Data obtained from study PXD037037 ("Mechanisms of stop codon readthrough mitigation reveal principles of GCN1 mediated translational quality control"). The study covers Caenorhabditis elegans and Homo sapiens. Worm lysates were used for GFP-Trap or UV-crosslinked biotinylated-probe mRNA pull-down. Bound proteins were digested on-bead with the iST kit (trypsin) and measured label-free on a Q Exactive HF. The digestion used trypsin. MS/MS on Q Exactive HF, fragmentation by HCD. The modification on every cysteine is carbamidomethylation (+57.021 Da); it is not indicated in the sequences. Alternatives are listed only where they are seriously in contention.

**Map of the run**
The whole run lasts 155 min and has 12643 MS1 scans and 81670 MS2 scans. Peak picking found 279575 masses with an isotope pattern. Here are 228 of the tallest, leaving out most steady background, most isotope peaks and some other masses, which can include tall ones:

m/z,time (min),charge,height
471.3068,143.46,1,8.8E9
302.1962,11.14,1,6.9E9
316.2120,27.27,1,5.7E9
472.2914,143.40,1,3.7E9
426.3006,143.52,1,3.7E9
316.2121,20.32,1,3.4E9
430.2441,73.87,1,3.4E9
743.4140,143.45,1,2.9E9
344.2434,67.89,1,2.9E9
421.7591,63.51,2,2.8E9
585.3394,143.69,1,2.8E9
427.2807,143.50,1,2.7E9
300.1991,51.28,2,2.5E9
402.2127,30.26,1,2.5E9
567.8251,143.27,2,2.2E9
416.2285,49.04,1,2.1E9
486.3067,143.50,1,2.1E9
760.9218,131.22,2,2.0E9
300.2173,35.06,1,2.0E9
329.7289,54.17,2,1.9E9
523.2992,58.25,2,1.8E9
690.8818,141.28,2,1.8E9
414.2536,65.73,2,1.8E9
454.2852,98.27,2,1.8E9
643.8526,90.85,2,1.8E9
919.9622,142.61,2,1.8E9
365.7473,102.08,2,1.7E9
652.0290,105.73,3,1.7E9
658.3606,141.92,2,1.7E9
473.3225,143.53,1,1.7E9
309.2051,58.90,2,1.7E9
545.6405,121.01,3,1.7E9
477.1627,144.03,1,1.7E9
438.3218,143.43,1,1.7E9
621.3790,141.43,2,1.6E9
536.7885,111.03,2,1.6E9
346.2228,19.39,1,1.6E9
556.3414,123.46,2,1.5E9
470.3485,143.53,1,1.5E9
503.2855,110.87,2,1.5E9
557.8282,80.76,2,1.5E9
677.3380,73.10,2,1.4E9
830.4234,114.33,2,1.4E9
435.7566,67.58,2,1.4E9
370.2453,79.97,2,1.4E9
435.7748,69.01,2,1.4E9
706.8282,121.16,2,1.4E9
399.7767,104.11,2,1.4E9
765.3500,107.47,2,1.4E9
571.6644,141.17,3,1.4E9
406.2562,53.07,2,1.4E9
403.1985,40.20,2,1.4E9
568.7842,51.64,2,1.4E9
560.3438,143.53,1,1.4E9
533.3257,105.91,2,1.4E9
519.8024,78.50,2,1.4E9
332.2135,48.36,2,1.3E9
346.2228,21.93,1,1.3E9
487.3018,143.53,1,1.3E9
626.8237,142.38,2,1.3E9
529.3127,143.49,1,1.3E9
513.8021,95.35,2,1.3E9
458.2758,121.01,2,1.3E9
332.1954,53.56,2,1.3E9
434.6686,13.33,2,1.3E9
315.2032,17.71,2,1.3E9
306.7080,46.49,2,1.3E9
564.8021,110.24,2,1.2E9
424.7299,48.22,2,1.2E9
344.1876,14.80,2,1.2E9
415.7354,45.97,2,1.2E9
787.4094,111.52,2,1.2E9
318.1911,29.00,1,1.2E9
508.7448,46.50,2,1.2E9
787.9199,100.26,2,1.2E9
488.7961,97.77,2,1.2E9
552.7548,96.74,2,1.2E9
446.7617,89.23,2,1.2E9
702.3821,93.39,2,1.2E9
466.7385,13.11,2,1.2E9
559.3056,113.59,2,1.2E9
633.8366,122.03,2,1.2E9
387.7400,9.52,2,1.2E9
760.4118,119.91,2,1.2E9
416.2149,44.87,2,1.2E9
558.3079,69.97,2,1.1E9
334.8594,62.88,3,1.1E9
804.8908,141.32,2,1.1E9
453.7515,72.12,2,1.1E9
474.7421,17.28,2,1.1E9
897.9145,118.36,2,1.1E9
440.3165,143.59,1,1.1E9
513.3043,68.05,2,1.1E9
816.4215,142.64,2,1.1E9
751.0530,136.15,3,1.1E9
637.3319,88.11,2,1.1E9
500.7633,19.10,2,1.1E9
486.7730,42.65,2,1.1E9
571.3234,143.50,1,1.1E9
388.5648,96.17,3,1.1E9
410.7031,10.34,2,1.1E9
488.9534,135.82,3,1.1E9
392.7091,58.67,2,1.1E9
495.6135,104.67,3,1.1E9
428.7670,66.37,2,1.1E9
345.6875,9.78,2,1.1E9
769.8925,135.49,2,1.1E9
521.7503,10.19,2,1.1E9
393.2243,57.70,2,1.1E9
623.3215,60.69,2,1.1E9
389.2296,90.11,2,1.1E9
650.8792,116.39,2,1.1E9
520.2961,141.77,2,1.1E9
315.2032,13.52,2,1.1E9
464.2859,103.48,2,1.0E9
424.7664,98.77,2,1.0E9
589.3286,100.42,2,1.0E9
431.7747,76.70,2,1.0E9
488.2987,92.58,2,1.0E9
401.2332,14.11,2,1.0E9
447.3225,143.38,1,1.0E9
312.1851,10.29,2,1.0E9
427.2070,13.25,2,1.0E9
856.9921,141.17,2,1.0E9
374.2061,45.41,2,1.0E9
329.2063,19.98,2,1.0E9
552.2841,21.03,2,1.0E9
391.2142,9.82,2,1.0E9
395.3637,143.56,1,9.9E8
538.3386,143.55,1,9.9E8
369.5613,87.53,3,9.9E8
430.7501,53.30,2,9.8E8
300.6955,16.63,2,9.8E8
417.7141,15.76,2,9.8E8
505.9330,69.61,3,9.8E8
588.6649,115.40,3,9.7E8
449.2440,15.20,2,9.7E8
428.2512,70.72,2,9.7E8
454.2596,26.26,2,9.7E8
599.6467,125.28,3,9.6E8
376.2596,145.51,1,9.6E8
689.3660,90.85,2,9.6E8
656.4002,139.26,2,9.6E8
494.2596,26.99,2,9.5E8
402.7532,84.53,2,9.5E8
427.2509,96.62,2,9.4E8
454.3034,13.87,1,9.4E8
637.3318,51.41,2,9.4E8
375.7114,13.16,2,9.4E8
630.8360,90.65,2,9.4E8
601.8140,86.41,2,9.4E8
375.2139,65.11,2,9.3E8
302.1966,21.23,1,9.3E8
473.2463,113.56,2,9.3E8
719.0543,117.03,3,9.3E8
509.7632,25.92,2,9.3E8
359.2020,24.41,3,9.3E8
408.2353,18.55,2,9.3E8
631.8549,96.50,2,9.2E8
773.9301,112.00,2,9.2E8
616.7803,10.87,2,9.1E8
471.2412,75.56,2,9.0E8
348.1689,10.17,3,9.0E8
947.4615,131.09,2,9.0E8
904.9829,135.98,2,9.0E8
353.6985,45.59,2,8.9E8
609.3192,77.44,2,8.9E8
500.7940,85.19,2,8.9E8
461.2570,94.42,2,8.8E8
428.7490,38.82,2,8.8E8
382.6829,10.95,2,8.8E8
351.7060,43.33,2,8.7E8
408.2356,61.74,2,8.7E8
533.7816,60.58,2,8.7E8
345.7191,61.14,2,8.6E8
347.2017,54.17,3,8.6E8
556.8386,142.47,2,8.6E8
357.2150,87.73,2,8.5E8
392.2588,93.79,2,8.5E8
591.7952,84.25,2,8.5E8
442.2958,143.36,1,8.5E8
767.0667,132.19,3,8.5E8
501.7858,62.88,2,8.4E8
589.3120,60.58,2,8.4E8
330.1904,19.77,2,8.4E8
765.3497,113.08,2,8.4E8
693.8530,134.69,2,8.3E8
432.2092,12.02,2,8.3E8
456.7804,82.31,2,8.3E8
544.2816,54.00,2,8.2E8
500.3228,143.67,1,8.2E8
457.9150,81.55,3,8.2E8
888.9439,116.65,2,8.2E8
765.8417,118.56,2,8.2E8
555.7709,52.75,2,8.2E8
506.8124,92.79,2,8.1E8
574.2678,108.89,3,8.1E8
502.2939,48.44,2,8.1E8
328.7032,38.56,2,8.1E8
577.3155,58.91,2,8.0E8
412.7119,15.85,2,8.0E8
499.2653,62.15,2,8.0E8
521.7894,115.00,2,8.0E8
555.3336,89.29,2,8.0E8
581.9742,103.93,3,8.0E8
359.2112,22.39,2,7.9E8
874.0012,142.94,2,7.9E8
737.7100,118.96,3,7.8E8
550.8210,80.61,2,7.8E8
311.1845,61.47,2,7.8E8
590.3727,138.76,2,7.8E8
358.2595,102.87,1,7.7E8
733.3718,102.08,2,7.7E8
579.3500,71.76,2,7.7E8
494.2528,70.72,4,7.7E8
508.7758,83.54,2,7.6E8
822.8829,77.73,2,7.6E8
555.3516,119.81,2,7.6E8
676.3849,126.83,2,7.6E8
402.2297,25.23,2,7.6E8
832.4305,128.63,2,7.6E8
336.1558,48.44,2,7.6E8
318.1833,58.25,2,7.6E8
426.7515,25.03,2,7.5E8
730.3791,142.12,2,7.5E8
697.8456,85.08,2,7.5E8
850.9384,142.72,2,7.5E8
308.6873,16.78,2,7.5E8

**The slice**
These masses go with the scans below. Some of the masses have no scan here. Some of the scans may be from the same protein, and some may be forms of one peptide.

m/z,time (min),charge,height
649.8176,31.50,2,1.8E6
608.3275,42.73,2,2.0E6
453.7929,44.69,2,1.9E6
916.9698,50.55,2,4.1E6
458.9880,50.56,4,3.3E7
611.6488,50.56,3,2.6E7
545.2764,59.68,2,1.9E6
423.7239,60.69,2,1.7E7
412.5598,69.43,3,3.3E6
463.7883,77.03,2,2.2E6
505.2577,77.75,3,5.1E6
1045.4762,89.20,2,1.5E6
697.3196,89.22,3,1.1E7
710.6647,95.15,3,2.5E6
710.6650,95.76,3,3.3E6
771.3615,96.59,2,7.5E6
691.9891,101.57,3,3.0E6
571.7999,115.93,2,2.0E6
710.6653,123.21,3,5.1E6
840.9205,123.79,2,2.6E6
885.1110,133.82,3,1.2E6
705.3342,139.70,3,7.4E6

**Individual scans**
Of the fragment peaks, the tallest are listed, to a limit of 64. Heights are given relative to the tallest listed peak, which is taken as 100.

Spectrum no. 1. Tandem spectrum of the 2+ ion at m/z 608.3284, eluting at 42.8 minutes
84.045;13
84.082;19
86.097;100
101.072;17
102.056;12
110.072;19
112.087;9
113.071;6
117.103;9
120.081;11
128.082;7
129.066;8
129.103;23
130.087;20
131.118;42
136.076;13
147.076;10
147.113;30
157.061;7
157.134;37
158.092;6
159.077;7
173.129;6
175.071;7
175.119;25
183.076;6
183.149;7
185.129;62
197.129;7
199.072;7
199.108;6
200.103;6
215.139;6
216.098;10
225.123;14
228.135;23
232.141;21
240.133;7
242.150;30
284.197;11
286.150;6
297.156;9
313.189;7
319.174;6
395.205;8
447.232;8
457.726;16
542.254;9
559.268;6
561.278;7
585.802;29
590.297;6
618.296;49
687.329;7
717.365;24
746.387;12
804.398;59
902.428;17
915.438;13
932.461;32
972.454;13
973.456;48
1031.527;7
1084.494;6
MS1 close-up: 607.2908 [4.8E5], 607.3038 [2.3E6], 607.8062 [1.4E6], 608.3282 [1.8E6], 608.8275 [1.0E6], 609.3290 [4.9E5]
Fragment assignments:
y(1) 175.119
y(2) 232.141
y(3) 319.174
y(5) 447.232
y(6) 561.278
y(7) 618.296
y(8) 717.365
y(9) 804.398
y(10) 932.461
y(11) 1031.527
b(2) 185.129
b(3) 284.197
y(1)-NH3 158.092
y(10)-NH3 915.438
y(10)-H2O^2 457.726
a(2) 157.134
int(GA) 129.066
int(AS) 159.077
int(QS) 216.098
int(VQ) 228.135
Imm-Q-NH3 84.045
Imm-L/I 86.097
Imm-Q 101.072
Imm-R-NH3 112.087
Call: ALVQSVGNGASGR
ID confidence: 99%

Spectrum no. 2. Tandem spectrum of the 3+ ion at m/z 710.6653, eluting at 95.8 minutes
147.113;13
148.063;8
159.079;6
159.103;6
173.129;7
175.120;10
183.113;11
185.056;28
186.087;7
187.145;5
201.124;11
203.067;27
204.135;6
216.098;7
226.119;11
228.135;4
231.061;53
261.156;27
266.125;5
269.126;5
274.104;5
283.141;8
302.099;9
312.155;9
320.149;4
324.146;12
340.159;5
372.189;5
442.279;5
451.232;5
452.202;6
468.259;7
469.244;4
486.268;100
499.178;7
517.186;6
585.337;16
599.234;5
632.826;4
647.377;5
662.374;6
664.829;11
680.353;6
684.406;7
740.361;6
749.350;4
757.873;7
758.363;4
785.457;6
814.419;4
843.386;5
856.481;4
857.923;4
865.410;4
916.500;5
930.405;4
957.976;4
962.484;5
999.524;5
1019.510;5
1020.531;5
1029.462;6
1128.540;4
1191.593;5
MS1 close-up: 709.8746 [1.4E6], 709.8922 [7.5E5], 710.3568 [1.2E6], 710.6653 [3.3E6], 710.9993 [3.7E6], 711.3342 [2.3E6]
Fragment assignments:
y(1) 147.113
y(2) 204.135
y(3) 261.156
y(5) 486.268
y(6) 585.337
y(7) 684.406
y(8) 785.457
y(9) 916.500
y(11) 1191.593
y(12)^2 664.829
y(13)^2 757.873
y(15)^2 857.923
b(2) 231.061
b(3) 302.099
b(5) 517.186
y(4)-NH3 372.189
y(5)-NH3 469.244
y(12)-CH4SO^2 632.826
y(13)-NH3^2 749.350
b(5)-H2O 499.178
b(6)-NH3 599.234
a(2) 203.067
a(3) 274.104
int(TV-CO) 173.129
int(TV-H2O) 183.113
int(AN) 186.087
int(TV) 201.124
int(NT) 216.098
int(PQ) 226.119
int(HQ) 266.125
int(PQG) 283.141
int(WH) 324.146
int(WHQ) 452.202
Call: DDANTVWHQM(ox)MTVVPQGGK
ID confidence: 90%
Lower-ranked matches: DDANTVWHQMM(ox)TVVPQGGK 10%

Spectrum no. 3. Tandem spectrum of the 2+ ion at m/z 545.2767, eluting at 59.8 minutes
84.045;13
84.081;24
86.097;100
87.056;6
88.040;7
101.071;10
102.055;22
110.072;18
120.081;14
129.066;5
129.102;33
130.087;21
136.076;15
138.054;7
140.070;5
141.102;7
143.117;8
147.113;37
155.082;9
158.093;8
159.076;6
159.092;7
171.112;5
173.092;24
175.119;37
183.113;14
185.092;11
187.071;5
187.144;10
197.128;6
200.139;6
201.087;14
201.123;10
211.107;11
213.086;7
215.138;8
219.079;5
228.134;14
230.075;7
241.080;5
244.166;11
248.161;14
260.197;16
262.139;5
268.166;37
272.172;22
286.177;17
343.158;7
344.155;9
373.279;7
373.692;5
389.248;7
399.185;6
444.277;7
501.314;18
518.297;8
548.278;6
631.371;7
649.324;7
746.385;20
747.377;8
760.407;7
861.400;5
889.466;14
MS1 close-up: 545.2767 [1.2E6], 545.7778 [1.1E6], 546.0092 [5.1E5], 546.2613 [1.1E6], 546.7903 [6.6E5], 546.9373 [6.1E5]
Fragment assignments:
y(1) 175.119
y(3) 389.248
y(4) 518.297
y(5) 631.371
y(6) 760.407
y(7) 889.466
b(2) 201.087
y(1)-NH3 158.093
a(2) 173.092
Imm-E-H2O 84.045
Imm-L/I 86.097
Imm-E 102.055
Call: AEEELETLR
ID confidence: 99%

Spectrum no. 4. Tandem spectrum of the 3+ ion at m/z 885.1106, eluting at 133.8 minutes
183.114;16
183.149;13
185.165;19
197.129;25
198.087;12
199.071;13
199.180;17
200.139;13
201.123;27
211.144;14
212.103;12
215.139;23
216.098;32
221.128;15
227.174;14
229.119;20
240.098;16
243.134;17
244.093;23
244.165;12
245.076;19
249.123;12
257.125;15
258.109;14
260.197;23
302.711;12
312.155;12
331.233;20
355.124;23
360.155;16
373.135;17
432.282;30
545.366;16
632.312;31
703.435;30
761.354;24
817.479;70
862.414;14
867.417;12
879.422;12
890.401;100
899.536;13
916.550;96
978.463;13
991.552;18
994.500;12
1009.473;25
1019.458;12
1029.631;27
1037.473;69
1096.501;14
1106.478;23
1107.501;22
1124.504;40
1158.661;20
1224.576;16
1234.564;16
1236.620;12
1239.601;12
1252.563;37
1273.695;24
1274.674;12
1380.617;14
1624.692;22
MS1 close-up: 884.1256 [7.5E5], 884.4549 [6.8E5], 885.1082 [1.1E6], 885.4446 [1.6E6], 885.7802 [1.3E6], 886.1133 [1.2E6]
Fragment assignments:
y(2) 260.197
y(3) 331.233
y(4) 432.282
y(5) 545.366
y(7) 703.435
y(8) 817.479
y(9) 916.550
y(10) 1029.631
y(11) 1158.661
y(12) 1273.695
b(5) 632.312
b(6) 761.354
b(7) 890.401
b(8) 1037.473
b(9) 1124.504
b(10) 1252.563
b(11) 1380.617
b(13) 1624.692
b(8)-H2O 1019.458
b(9)-H2O 1106.478
b(10)-H2O 1234.564
a(8) 1009.473
a(9) 1096.501
parent-NH3^3 879.422
int(TL-H2O) 197.129
int(SQ-H2O) 198.087
int(TL) 215.139
int(SQ) 216.098
int(EI) 243.134
int(QD) 244.093
int(DE) 245.076
int(QQ) 257.125
int(QDE-H2O) 355.124
int(QDE) 373.135
Call: VFRNDEEFSQQDEIVNGTLTALK
ID confidence: 99%

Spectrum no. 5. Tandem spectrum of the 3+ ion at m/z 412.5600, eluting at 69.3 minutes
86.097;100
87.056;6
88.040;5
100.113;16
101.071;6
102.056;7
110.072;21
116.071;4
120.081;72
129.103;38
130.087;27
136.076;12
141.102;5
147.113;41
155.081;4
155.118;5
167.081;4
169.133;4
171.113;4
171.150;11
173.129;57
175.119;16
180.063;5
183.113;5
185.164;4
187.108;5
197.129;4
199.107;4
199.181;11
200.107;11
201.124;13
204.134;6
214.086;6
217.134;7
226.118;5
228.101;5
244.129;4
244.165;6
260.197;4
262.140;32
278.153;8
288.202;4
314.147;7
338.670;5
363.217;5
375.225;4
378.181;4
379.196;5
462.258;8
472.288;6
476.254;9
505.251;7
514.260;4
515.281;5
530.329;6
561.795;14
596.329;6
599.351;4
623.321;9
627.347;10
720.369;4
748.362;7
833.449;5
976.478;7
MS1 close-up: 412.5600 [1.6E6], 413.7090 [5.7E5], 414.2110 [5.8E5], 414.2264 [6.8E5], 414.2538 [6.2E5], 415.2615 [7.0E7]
Fragment assignments:
y(1) 147.113
y(2) 262.140
y(3) 375.225
y(4) 462.258
y(8)^2 505.251
y(9)^2 561.795
b(5) 627.347
y(1)-H2O 129.103
y(1)-NH3 130.087
y(2)-H2O 244.129
b(6)-NH3^2 379.196
a(2) 199.181
a(5) 599.351
int(SI-CO) 173.129
int(SI-H2O) 183.113
int(SI) 201.124
int(IRDE) 514.260
Imm-L/I 86.097
Imm-D 88.040
Imm-E 102.056
Imm-F 120.081
Call: IIRDEFSIDK
ID confidence: 99%

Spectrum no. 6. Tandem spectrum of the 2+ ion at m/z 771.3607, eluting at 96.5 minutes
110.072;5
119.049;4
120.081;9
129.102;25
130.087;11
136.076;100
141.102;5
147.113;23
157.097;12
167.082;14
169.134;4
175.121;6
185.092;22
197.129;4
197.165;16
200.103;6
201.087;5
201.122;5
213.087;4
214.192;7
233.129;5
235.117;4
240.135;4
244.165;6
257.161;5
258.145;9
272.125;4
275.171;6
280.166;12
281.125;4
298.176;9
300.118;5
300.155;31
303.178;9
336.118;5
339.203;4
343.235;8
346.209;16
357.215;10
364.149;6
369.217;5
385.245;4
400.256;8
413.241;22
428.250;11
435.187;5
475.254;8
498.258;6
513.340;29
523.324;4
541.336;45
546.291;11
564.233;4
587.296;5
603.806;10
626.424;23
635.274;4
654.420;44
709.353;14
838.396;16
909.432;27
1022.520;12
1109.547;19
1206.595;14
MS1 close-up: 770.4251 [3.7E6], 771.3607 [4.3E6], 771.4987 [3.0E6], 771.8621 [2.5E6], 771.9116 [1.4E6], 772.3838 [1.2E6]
Fragment assignments:
y(1) 147.113
y(2) 275.171
y(3) 346.209
y(4) 475.254
y(5) 546.291
y(6) 709.353
y(7) 838.396
y(8) 909.432
y(9) 1022.520
y(10) 1109.547
y(11) 1206.595
y(11)^2 603.806
b(3) 336.118
y(1)-H2O 129.102
y(1)-NH3 130.087
y(2)-H2O 257.161
y(2)-NH3 258.145
int(AEA) 272.125
int(PSL-H2O) 280.166
int(PSL) 298.176
int(AEY) 364.149
int(AEYA) 435.187
int(PSLAE) 498.258
Imm-Y 136.076
Call: GDYPSLAEYAEAQK
ID confidence: 99%

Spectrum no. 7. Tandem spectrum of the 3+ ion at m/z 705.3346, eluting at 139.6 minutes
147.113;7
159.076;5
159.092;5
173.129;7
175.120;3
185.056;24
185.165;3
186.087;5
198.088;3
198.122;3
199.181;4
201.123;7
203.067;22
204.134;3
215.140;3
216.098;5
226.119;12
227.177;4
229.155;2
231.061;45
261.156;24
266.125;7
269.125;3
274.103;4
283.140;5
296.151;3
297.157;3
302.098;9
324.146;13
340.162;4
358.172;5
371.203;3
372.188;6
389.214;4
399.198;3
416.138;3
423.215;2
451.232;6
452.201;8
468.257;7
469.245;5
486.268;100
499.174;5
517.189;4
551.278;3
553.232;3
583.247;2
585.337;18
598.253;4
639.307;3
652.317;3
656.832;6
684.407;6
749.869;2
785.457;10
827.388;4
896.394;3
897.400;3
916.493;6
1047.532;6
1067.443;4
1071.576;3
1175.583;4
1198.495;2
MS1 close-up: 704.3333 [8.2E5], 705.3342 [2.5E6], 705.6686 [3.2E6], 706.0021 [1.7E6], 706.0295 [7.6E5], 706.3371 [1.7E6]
Compared with scan 2, the neutral mass is about 15.99 Da lighter. Shared peaks include that scan's y(1), y(2), y(3), y(5), y(6), y(7), y(8) and y(9). Moved by the same mass, divided by the ion's charge: scan 2's y(11) to 1175.583, y(12)^2 to 656.832, y(13)^2 to 749.869.
Fragment assignments:
y(1) 147.113
y(2) 204.134
y(3) 261.156
y(4) 389.214
y(5) 486.268
y(6) 585.337
y(7) 684.407
y(8) 785.457
y(9) 916.493
y(10) 1047.532
y(11) 1175.583
y(12)^2 656.832
y(13)^2 749.869
b(2) 231.061
b(3) 302.098
b(4) 416.138
b(5) 517.189
b(10) 1198.495
y(4)-H2O 371.203
y(4)-NH3 372.188
y(5)-NH3 469.245
b(5)-H2O 499.174
b(6)-H2O 598.253
a(2) 203.067
a(3) 274.103
int(TV-CO) 173.129
int(AN) 186.087
int(NT-H2O) 198.088
int(PQ-CO) 198.122
int(TV) 201.123
int(NT) 216.098
int(PQ) 226.119
int(HQ) 266.125
int(PQG) 283.140
int(WH-CO) 296.151
int(WH) 324.146
int(PQGG) 340.162
int(VWH) 423.215
int(WHQ) 452.201
int(WHQM) 583.247
Imm-W 159.092
Call: DDANTVWHQMMTVVPQGGK
ID confidence: 99%

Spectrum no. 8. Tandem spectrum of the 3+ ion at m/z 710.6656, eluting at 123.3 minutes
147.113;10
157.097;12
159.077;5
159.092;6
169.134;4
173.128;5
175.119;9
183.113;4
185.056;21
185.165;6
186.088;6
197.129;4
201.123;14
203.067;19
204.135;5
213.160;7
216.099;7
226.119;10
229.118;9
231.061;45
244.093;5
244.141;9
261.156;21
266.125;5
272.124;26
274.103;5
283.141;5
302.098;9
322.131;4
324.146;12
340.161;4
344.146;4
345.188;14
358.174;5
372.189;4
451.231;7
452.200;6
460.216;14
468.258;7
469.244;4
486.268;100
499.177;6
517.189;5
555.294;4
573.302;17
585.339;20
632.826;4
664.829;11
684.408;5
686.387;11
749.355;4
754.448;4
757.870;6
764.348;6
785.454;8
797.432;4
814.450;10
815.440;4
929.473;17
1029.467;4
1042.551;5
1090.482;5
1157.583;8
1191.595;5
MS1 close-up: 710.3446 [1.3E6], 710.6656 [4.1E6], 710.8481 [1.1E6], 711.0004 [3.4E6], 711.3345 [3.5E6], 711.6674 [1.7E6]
Same precursor as scan 2, but 27 min later. A modification may sit on another residue here, which would move the fragments between the two sites. Shared peaks include that scan's y(3), y(5), y(6), y(7), y(8), y(11), y(12)^2 and y(13)^2.
Fragment assignments:
y(1) 147.113
y(2) 204.135
y(3) 261.156
y(5) 486.268
y(6) 585.339
y(7) 684.408
y(8) 785.454
y(11) 1191.595
y(12)^2 664.829
y(13)^2 757.870
b(2) 231.061
b(3) 302.098
b(5) 517.189
y(4)-NH3 372.189
y(5)-NH3 469.244
y(12)-CH4SO^2 632.826
y(13)-NH3^2 749.355
b(5)-H2O 499.177
a(2) 203.067
a(3) 274.103
int(VP-CO) 169.134
int(TV-CO) 173.128
int(TV-H2O) 183.113
int(AN) 186.088
int(VP) 197.129
int(TV) 201.123
int(NT) 216.099
int(PQ) 226.119
int(HQ) 266.125
int(PQG) 283.141
int(WH) 324.146
int(PQGG) 340.161
Imm-W 159.092
Call: DDANTVWHQMM(ox)TVVPQGGK
ID confidence: 60%
Lower-ranked matches: DDANTVWHQM(ox)MTVVPQGGK 40%

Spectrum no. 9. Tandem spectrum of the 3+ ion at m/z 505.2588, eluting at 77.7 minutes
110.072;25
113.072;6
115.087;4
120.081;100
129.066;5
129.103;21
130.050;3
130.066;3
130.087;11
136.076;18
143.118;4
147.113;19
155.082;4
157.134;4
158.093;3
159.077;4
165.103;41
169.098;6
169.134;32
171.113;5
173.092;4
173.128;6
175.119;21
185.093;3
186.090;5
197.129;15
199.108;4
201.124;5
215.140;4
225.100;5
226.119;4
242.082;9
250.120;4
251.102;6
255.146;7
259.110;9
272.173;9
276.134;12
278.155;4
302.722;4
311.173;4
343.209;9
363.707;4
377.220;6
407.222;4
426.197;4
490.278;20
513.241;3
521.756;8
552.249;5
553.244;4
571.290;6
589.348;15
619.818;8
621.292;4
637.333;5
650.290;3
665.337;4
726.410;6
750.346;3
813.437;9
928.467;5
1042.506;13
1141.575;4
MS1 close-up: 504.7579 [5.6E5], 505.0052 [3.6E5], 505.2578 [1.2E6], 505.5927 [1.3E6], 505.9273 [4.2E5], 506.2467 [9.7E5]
Fragment assignments:
y(1) 175.119
y(2) 272.173
y(3) 343.209
y(4) 490.278
y(5) 589.348
y(6) 726.410
y(6)^2 363.707
y(7) 813.437
y(7)^2 407.222
y(8) 928.467
y(9) 1042.506
y(9)^2 521.756
y(10) 1141.575
y(10)^2 571.290
y(11)^2 619.818
b(2) 276.134
y(1)-NH3 158.093
y(2)-NH3 255.146
y(9)-NH3^2 513.241
b(2)-NH3 259.110
int(AP) 169.098
int(PV-CO) 169.134
int(PV) 197.129
int(SH) 225.100
int(QP) 226.119
int(PVN) 311.173
int(PVND) 426.197
int(PVNDSH) 650.290
Imm-H 110.072
Imm-F 120.081
Call: FQPVNDSHVFAPR
ID confidence: 99%

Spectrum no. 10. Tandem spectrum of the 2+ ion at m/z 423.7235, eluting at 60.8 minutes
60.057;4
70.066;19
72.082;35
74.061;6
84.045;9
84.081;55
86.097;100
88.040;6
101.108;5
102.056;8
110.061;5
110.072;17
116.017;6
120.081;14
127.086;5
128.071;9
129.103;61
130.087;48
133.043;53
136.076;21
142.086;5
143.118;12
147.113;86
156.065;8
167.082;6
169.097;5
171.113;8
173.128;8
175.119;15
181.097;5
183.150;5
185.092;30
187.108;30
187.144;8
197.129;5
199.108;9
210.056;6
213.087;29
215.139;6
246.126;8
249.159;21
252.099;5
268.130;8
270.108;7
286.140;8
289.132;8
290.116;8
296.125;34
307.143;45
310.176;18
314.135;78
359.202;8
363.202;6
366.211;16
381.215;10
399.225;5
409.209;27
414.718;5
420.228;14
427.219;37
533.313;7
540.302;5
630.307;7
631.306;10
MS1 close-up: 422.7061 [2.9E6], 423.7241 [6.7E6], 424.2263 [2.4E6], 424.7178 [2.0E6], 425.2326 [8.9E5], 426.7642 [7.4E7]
Fragment assignments:
y(1) 147.113
y(2) 307.143
y(3) 420.228
b(2) 197.129
b(4) 427.219
b(5) 540.302
y(1)-H2O 129.103
y(1)-NH3 130.087
y(2)-H2O 289.132
y(2)-NH3 290.116
b(4)-H2O 409.209
a(4) 399.225
parent-H2O^2 414.718
Imm-P 70.066
Imm-V 72.082
Imm-T 74.061
Imm-E-H2O 84.045
Imm-K-NH3 84.081
Imm-L/I 86.097
Imm-K 101.108
Imm-E 102.056
Imm-C(cam) 133.043
Call: VPTELCK
ID confidence: 45%

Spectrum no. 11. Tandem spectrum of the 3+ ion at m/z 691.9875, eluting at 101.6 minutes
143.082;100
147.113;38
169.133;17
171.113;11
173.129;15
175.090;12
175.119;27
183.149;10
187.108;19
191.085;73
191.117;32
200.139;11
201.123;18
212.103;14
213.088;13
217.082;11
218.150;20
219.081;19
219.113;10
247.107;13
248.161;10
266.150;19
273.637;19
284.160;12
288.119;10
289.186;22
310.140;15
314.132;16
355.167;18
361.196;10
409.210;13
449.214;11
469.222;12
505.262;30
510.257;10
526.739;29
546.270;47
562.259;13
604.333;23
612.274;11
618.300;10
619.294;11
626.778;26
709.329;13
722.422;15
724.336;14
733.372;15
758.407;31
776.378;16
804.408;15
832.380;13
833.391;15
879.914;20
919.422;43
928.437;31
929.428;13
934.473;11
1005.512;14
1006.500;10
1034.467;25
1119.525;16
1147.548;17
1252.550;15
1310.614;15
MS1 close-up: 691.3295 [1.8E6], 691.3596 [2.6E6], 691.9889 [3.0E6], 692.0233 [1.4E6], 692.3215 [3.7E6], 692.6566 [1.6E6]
Fragment assignments:
y(1) 147.113
y(2) 218.150
y(3) 289.186
y(5) 505.262
y(6) 604.333
y(7) 733.372
y(8) 804.408
y(10) 1034.467
y(11) 1147.548
y(12) 1310.614
y(13)^2 724.336
y(16)^2 879.914
y(17)^2 928.437
y(17)^3 619.294
b(2) 219.081
y(2)-H2O 200.139
y(2)-NH3 201.123
b(11)-H2O^2 626.778
a(2) 191.085
int(SEA) 288.119
int(PPD) 310.140
int(PPDV) 409.210
int(PDVH) 449.214
int(PPDVH) 546.270
int(PDVHY) 612.274
int(PPDVHY) 709.329
Call: SMPPDVHYLDDAEVSEAAK
ID confidence: 99%

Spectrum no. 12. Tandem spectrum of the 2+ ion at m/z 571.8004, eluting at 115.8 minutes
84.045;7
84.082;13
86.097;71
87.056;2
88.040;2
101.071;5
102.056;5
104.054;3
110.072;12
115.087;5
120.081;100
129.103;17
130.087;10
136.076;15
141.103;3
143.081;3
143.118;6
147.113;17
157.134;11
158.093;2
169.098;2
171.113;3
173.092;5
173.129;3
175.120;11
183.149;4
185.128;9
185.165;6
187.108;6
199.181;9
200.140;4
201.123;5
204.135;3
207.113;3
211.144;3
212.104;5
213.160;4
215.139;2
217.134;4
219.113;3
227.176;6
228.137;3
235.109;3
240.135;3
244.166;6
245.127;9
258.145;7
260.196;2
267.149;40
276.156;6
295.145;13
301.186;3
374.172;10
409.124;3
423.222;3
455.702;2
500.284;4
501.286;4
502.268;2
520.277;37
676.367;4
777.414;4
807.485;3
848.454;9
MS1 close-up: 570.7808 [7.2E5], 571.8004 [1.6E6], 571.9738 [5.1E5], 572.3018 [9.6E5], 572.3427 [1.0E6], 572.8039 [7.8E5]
Fragment assignments:
y(1) 147.113
y(2) 276.156
y(3) 423.222
y(4) 520.277
y(6) 676.367
y(7) 777.414
y(8) 848.454
b(2) 295.145
y(1)-H2O 129.103
y(1)-NH3 130.087
y(2)-H2O 258.145
y(4)-H2O 502.268
a(2) 267.149
int(AT) 173.092
int(PF-CO) 217.134
int(FA) 219.113
int(PF) 245.127
int(PFE) 374.172
Imm-E-H2O 84.045
Imm-K-NH3 84.082
Imm-E 102.056
Imm-F 120.081
Call: FFATGVPFEK
ID confidence: 99%

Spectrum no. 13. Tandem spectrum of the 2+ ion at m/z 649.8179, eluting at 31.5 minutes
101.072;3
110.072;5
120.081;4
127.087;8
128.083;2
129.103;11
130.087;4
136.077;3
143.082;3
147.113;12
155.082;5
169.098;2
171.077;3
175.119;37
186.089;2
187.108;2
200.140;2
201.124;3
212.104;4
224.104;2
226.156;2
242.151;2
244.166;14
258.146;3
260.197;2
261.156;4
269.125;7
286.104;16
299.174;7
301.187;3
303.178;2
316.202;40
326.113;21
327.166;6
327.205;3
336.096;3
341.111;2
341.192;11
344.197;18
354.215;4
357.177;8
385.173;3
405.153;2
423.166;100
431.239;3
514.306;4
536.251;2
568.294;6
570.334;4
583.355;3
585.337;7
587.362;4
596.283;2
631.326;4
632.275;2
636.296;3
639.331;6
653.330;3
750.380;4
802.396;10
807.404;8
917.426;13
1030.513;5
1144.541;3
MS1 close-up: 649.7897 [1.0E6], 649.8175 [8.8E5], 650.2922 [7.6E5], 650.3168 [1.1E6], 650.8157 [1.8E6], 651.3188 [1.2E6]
Fragment assignments:
y(1) 175.119
y(2) 303.178
y(3) 431.239
y(4) 568.294
y(5) 639.331
y(6) 802.396
y(7) 917.426
y(8) 1030.513
y(9) 1144.541
b(2) 155.082
b(3) 269.125
a(2) 127.087
Imm-Q 101.072
Imm-H 110.072
Imm-Y 136.077
Call: GPNIDYAHQQR
ID confidence: 99%

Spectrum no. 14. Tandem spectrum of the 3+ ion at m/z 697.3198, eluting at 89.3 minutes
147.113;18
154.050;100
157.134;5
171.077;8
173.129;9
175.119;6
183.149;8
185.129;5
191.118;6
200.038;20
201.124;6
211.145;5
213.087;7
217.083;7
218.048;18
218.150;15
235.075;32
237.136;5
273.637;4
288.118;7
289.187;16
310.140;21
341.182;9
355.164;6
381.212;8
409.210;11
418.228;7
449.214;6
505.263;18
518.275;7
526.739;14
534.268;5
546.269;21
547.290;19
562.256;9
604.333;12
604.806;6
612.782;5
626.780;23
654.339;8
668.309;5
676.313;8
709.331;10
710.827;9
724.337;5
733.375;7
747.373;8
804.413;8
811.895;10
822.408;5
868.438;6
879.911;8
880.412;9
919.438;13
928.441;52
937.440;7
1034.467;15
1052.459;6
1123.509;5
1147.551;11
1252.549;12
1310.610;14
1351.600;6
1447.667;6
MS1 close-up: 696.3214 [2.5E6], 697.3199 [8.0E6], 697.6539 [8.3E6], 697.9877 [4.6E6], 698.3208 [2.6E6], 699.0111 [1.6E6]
Compared with scan 11, the neutral mass is about 16.00 Da heavier. Recurring here: scan 11's y(7), y(8), y(10), y(11), y(12), y(13)^2, y(16)^2 and y(17)^2. Moved by the same mass: that scan's b(2) to 235.075.
Fragment assignments:
y(1) 147.113
y(2) 218.150
y(3) 289.187
y(4) 418.228
y(5) 505.263
y(6) 604.333
y(7) 733.375
y(8) 804.413
y(9) 919.438
y(10) 1034.467
y(11) 1147.551
y(12) 1310.610
y(13) 1447.667
y(13)^2 724.337
y(16)^2 879.911
y(17)^2 928.441
y(18)^3 668.309
b(2) 235.075
y(2)-NH3 201.124
b(2)-CH4SO 171.077
int(SEA) 288.118
int(PPD) 310.140
int(PPDV) 409.210
int(PDVH) 449.214
int(PPDVH) 546.269
int(PPDVHY) 709.331
y(16)^2 isotope 880.412
Call: SM(ox)PPDVHYLDDAEVSEAAK
ID confidence: 99%

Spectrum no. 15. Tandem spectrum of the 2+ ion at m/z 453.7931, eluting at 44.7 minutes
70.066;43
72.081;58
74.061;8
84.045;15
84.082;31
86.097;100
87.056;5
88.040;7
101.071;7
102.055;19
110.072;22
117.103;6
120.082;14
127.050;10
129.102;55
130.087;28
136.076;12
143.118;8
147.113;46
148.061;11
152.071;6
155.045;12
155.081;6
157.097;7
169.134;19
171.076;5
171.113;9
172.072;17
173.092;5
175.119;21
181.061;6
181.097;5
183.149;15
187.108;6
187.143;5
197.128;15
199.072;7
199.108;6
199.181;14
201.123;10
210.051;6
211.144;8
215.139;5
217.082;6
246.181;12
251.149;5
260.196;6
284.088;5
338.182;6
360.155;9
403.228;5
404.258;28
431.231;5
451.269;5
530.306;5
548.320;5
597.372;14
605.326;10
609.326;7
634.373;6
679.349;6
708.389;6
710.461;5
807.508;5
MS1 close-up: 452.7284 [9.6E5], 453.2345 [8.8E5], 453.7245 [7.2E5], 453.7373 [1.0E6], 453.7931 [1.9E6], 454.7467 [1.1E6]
Fragment assignments:
y(1) 147.113
y(2) 260.196
y(5) 597.372
y(6) 710.461
y(7) 807.508
y(7)^2 404.258
b(2) 197.128
b(5) 548.320
y(1)-H2O 129.102
y(1)-NH3 130.087
b(5)-H2O 530.306
a(2) 169.134
int(PL-CO) 183.149
int(TV) 201.123
int(PL) 211.144
int(LH) 251.149
int(HTV) 338.182
int(LHTV) 451.269
Imm-P 70.066
Imm-V 72.081
Imm-T 74.061
Imm-K-NH3 84.082
Imm-L/I 86.097
Imm-H 110.072
Call: VPLHTVIK
ID confidence: 99%

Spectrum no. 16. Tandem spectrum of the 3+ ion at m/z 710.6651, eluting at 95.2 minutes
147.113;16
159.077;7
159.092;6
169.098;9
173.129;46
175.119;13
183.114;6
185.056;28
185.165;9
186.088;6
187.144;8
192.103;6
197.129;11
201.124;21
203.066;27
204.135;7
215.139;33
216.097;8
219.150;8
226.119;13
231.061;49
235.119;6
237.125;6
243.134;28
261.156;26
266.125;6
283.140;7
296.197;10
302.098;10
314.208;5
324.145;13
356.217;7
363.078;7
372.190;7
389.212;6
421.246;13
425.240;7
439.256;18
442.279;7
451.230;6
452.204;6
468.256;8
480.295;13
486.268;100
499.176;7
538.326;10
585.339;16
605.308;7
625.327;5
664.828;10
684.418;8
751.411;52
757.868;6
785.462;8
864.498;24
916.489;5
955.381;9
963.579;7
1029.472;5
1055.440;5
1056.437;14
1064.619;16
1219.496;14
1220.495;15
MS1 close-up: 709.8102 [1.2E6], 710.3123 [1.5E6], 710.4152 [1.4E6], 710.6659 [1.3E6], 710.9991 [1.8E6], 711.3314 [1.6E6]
Same precursor as scan 2. The peaks in common include scan 2's y(1), y(2), y(3), y(5), y(6), y(9), y(12)^2 and y(13)^2.
Fragment assignments:
y(1) 147.113
y(2) 204.135
y(3) 261.156
y(4) 389.212
y(5) 486.268
y(6) 585.339
y(9) 916.489
y(12)^2 664.828
y(13)^2 757.868
b(2) 231.061
b(3) 302.098
y(4)-NH3 372.190
b(5)-H2O 499.176
a(2) 203.066
int(PQG) 283.140
int(VVP) 296.197
int(WHQ) 452.204
Imm-W 159.092
Call: DDANTVWHQM(ox)MTVVPQGGK
ID confidence: 90%
Lower-ranked matches: DDANTVWHQMM(ox)TVVPQGGK 5%
Probable co-eluting peptide: EIITVLPSSPHVK/2 at m/z 710.42, with b(2) 243.134, b(3) 356.217, y(4) 480.295, y(7) 751.411, y(8) 864.498, y(10) 1064.619

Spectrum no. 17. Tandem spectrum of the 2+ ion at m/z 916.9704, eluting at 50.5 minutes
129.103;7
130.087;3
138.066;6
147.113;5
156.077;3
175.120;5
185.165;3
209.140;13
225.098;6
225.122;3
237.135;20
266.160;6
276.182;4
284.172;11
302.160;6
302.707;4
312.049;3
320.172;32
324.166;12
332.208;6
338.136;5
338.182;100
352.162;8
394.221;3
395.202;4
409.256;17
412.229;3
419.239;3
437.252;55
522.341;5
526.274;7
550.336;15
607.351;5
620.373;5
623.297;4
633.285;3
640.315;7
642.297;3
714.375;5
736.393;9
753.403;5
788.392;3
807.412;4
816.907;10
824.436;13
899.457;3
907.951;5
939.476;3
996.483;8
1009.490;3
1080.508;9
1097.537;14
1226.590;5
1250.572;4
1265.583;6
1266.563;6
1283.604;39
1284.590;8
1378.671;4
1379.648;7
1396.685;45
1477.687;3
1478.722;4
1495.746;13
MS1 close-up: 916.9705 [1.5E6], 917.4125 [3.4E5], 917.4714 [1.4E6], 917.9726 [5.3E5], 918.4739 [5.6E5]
Fragment assignments:
y(1) 147.113
y(2) 284.172
y(3) 412.229
y(4) 526.274
y(5) 640.315
y(6) 753.403
y(7) 824.436
y(8) 939.476
y(9) 996.483
y(10) 1097.537
y(11) 1226.590
y(12) 1283.604
y(12)^2 642.297
y(13) 1396.685
y(14) 1495.746
y(15)^2 816.907
b(3) 338.182
b(4) 437.252
b(5) 550.336
b(6) 607.351
b(7) 736.393
b(10) 1009.490
y(1)-H2O 129.103
y(1)-NH3 130.087
y(2)-H2O 266.160
y(3)-H2O 394.221
y(3)-NH3 395.202
y(5)-NH3 623.297
y(7)-NH3 807.412
y(10)-NH3 1080.508
y(12)-H2O 1265.583
y(12)-NH3 1266.563
y(13)-H2O 1378.671
y(13)-NH3 1379.648
y(14)-NH3 1478.722
b(3)-H2O 320.172
b(4)-H2O 419.239
a(4) 409.256
a(5) 522.341
parent-H2O^2 907.951
int(HV-CO) 209.140
int(SH) 225.098
int(HV) 237.135
int(SHV) 324.166
Call: LSHVLGETGDALNNQHK
ID confidence: 99%

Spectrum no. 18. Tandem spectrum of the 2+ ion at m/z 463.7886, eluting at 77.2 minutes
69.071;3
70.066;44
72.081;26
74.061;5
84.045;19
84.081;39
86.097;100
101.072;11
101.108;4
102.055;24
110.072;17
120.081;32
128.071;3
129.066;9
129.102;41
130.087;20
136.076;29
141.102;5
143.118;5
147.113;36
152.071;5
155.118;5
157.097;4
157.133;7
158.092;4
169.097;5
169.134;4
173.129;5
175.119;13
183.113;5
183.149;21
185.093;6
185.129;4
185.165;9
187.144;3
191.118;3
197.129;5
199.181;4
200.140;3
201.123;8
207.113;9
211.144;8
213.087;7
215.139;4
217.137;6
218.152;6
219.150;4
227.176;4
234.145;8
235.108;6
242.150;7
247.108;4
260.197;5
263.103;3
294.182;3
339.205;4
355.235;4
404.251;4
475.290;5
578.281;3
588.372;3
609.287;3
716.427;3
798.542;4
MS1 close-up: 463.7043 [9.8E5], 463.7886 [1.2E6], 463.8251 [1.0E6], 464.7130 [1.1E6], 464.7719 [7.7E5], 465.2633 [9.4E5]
Fragment assignments:
y(1) 147.113
y(2) 234.145
y(4) 404.251
y(5) 475.290
y(6) 588.372
y(7) 716.427
b(2) 211.144
b(3) 339.205
y(1)-H2O 129.102
y(1)-NH3 130.087
a(2) 183.149
int(IAG) 242.150
int(LQI) 355.235
Imm-P 70.066
Imm-Q-NH3 84.045
Imm-K-NH3 84.081
Imm-L/I 86.097
Imm-Q 101.072
Imm-K 101.108
Call: PLQIAGISK
ID confidence: 99%

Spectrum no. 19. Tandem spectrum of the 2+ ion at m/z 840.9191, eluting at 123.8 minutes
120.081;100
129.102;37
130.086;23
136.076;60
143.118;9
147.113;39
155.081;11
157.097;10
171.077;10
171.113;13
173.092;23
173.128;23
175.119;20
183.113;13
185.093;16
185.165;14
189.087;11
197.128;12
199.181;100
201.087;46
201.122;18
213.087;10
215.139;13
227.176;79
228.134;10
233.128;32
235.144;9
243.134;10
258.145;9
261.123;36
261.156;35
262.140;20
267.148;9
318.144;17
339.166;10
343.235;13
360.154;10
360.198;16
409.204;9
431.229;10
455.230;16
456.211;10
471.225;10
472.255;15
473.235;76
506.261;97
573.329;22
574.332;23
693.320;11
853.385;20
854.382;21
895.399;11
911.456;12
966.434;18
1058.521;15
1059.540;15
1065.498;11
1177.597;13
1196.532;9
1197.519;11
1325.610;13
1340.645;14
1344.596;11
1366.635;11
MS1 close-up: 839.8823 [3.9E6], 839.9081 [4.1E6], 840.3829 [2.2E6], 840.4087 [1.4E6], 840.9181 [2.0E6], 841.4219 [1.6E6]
Fragment assignments: no ion series assigned
Call: not identified

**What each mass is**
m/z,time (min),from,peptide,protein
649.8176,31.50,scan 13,GPNIDYAHQQR,ptc-1
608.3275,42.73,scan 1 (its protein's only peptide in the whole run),ALVQSVGNGASGR,hil-2 (rests on one peptide)
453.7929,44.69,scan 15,VPLHTVIK,pfkb-1.1
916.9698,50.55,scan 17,LSHVLGETGDALNNQHK,clu-1
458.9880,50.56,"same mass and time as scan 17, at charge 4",LSHVLGETGDALNNQHK,clu-1
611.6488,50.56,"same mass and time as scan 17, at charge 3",LSHVLGETGDALNNQHK,clu-1
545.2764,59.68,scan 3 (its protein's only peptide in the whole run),AEEELETLR,rfp-1 (rests on one peptide)
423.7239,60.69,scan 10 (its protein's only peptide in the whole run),VPTELCK (only a guess),"slc-25a26, if the peptide is right (rests on one peptide)"
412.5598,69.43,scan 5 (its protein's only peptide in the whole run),IIRDEFSIDK,C39D10.8 (rests on one peptide)
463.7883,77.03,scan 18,PLQIAGISK,coq-3
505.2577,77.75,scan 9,FQPVNDSHVFAPR,THO complex subunit 2 (Q22624)
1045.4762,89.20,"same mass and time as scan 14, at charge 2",SM(ox)PPDVHYLDDAEVSEAAK,clu-1
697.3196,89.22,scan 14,SM(ox)PPDVHYLDDAEVSEAAK,clu-1
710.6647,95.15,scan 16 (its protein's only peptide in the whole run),DDANTVWHQM(ox)MTVVPQGGK (site uncertain),col-129 (rests on one peptide)
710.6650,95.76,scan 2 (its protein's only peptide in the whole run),DDANTVWHQM(ox)MTVVPQGGK (site uncertain),col-129 (rests on one peptide)
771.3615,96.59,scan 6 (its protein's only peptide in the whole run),GDYPSLAEYAEAQK,HIG1 domain-containing protein (Q8I4C6) (rests on one peptide)
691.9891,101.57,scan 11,SMPPDVHYLDDAEVSEAAK,clu-1
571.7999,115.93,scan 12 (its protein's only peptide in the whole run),FFATGVPFEK,oac-59 (rests on one peptide)
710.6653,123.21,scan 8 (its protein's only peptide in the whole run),DDANTVWHQMM(ox)TVVPQGGK (site uncertain),col-129 (rests on one peptide)
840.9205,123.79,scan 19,unassigned,-
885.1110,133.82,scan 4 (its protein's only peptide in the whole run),VFRNDEEFSQQDEIVNGTLTALK,unc-95 (rests on one peptide)
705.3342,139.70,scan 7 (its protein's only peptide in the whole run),DDANTVWHQMMTVVPQGGK,col-129 (rests on one peptide)

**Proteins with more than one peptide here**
- Scans 11, 14 and 17: 2 peptides of Clustered mitochondria protein homolog (clu-1, P34466). These scans cover residues 571-589 and 998-1014 of its 1247 residues.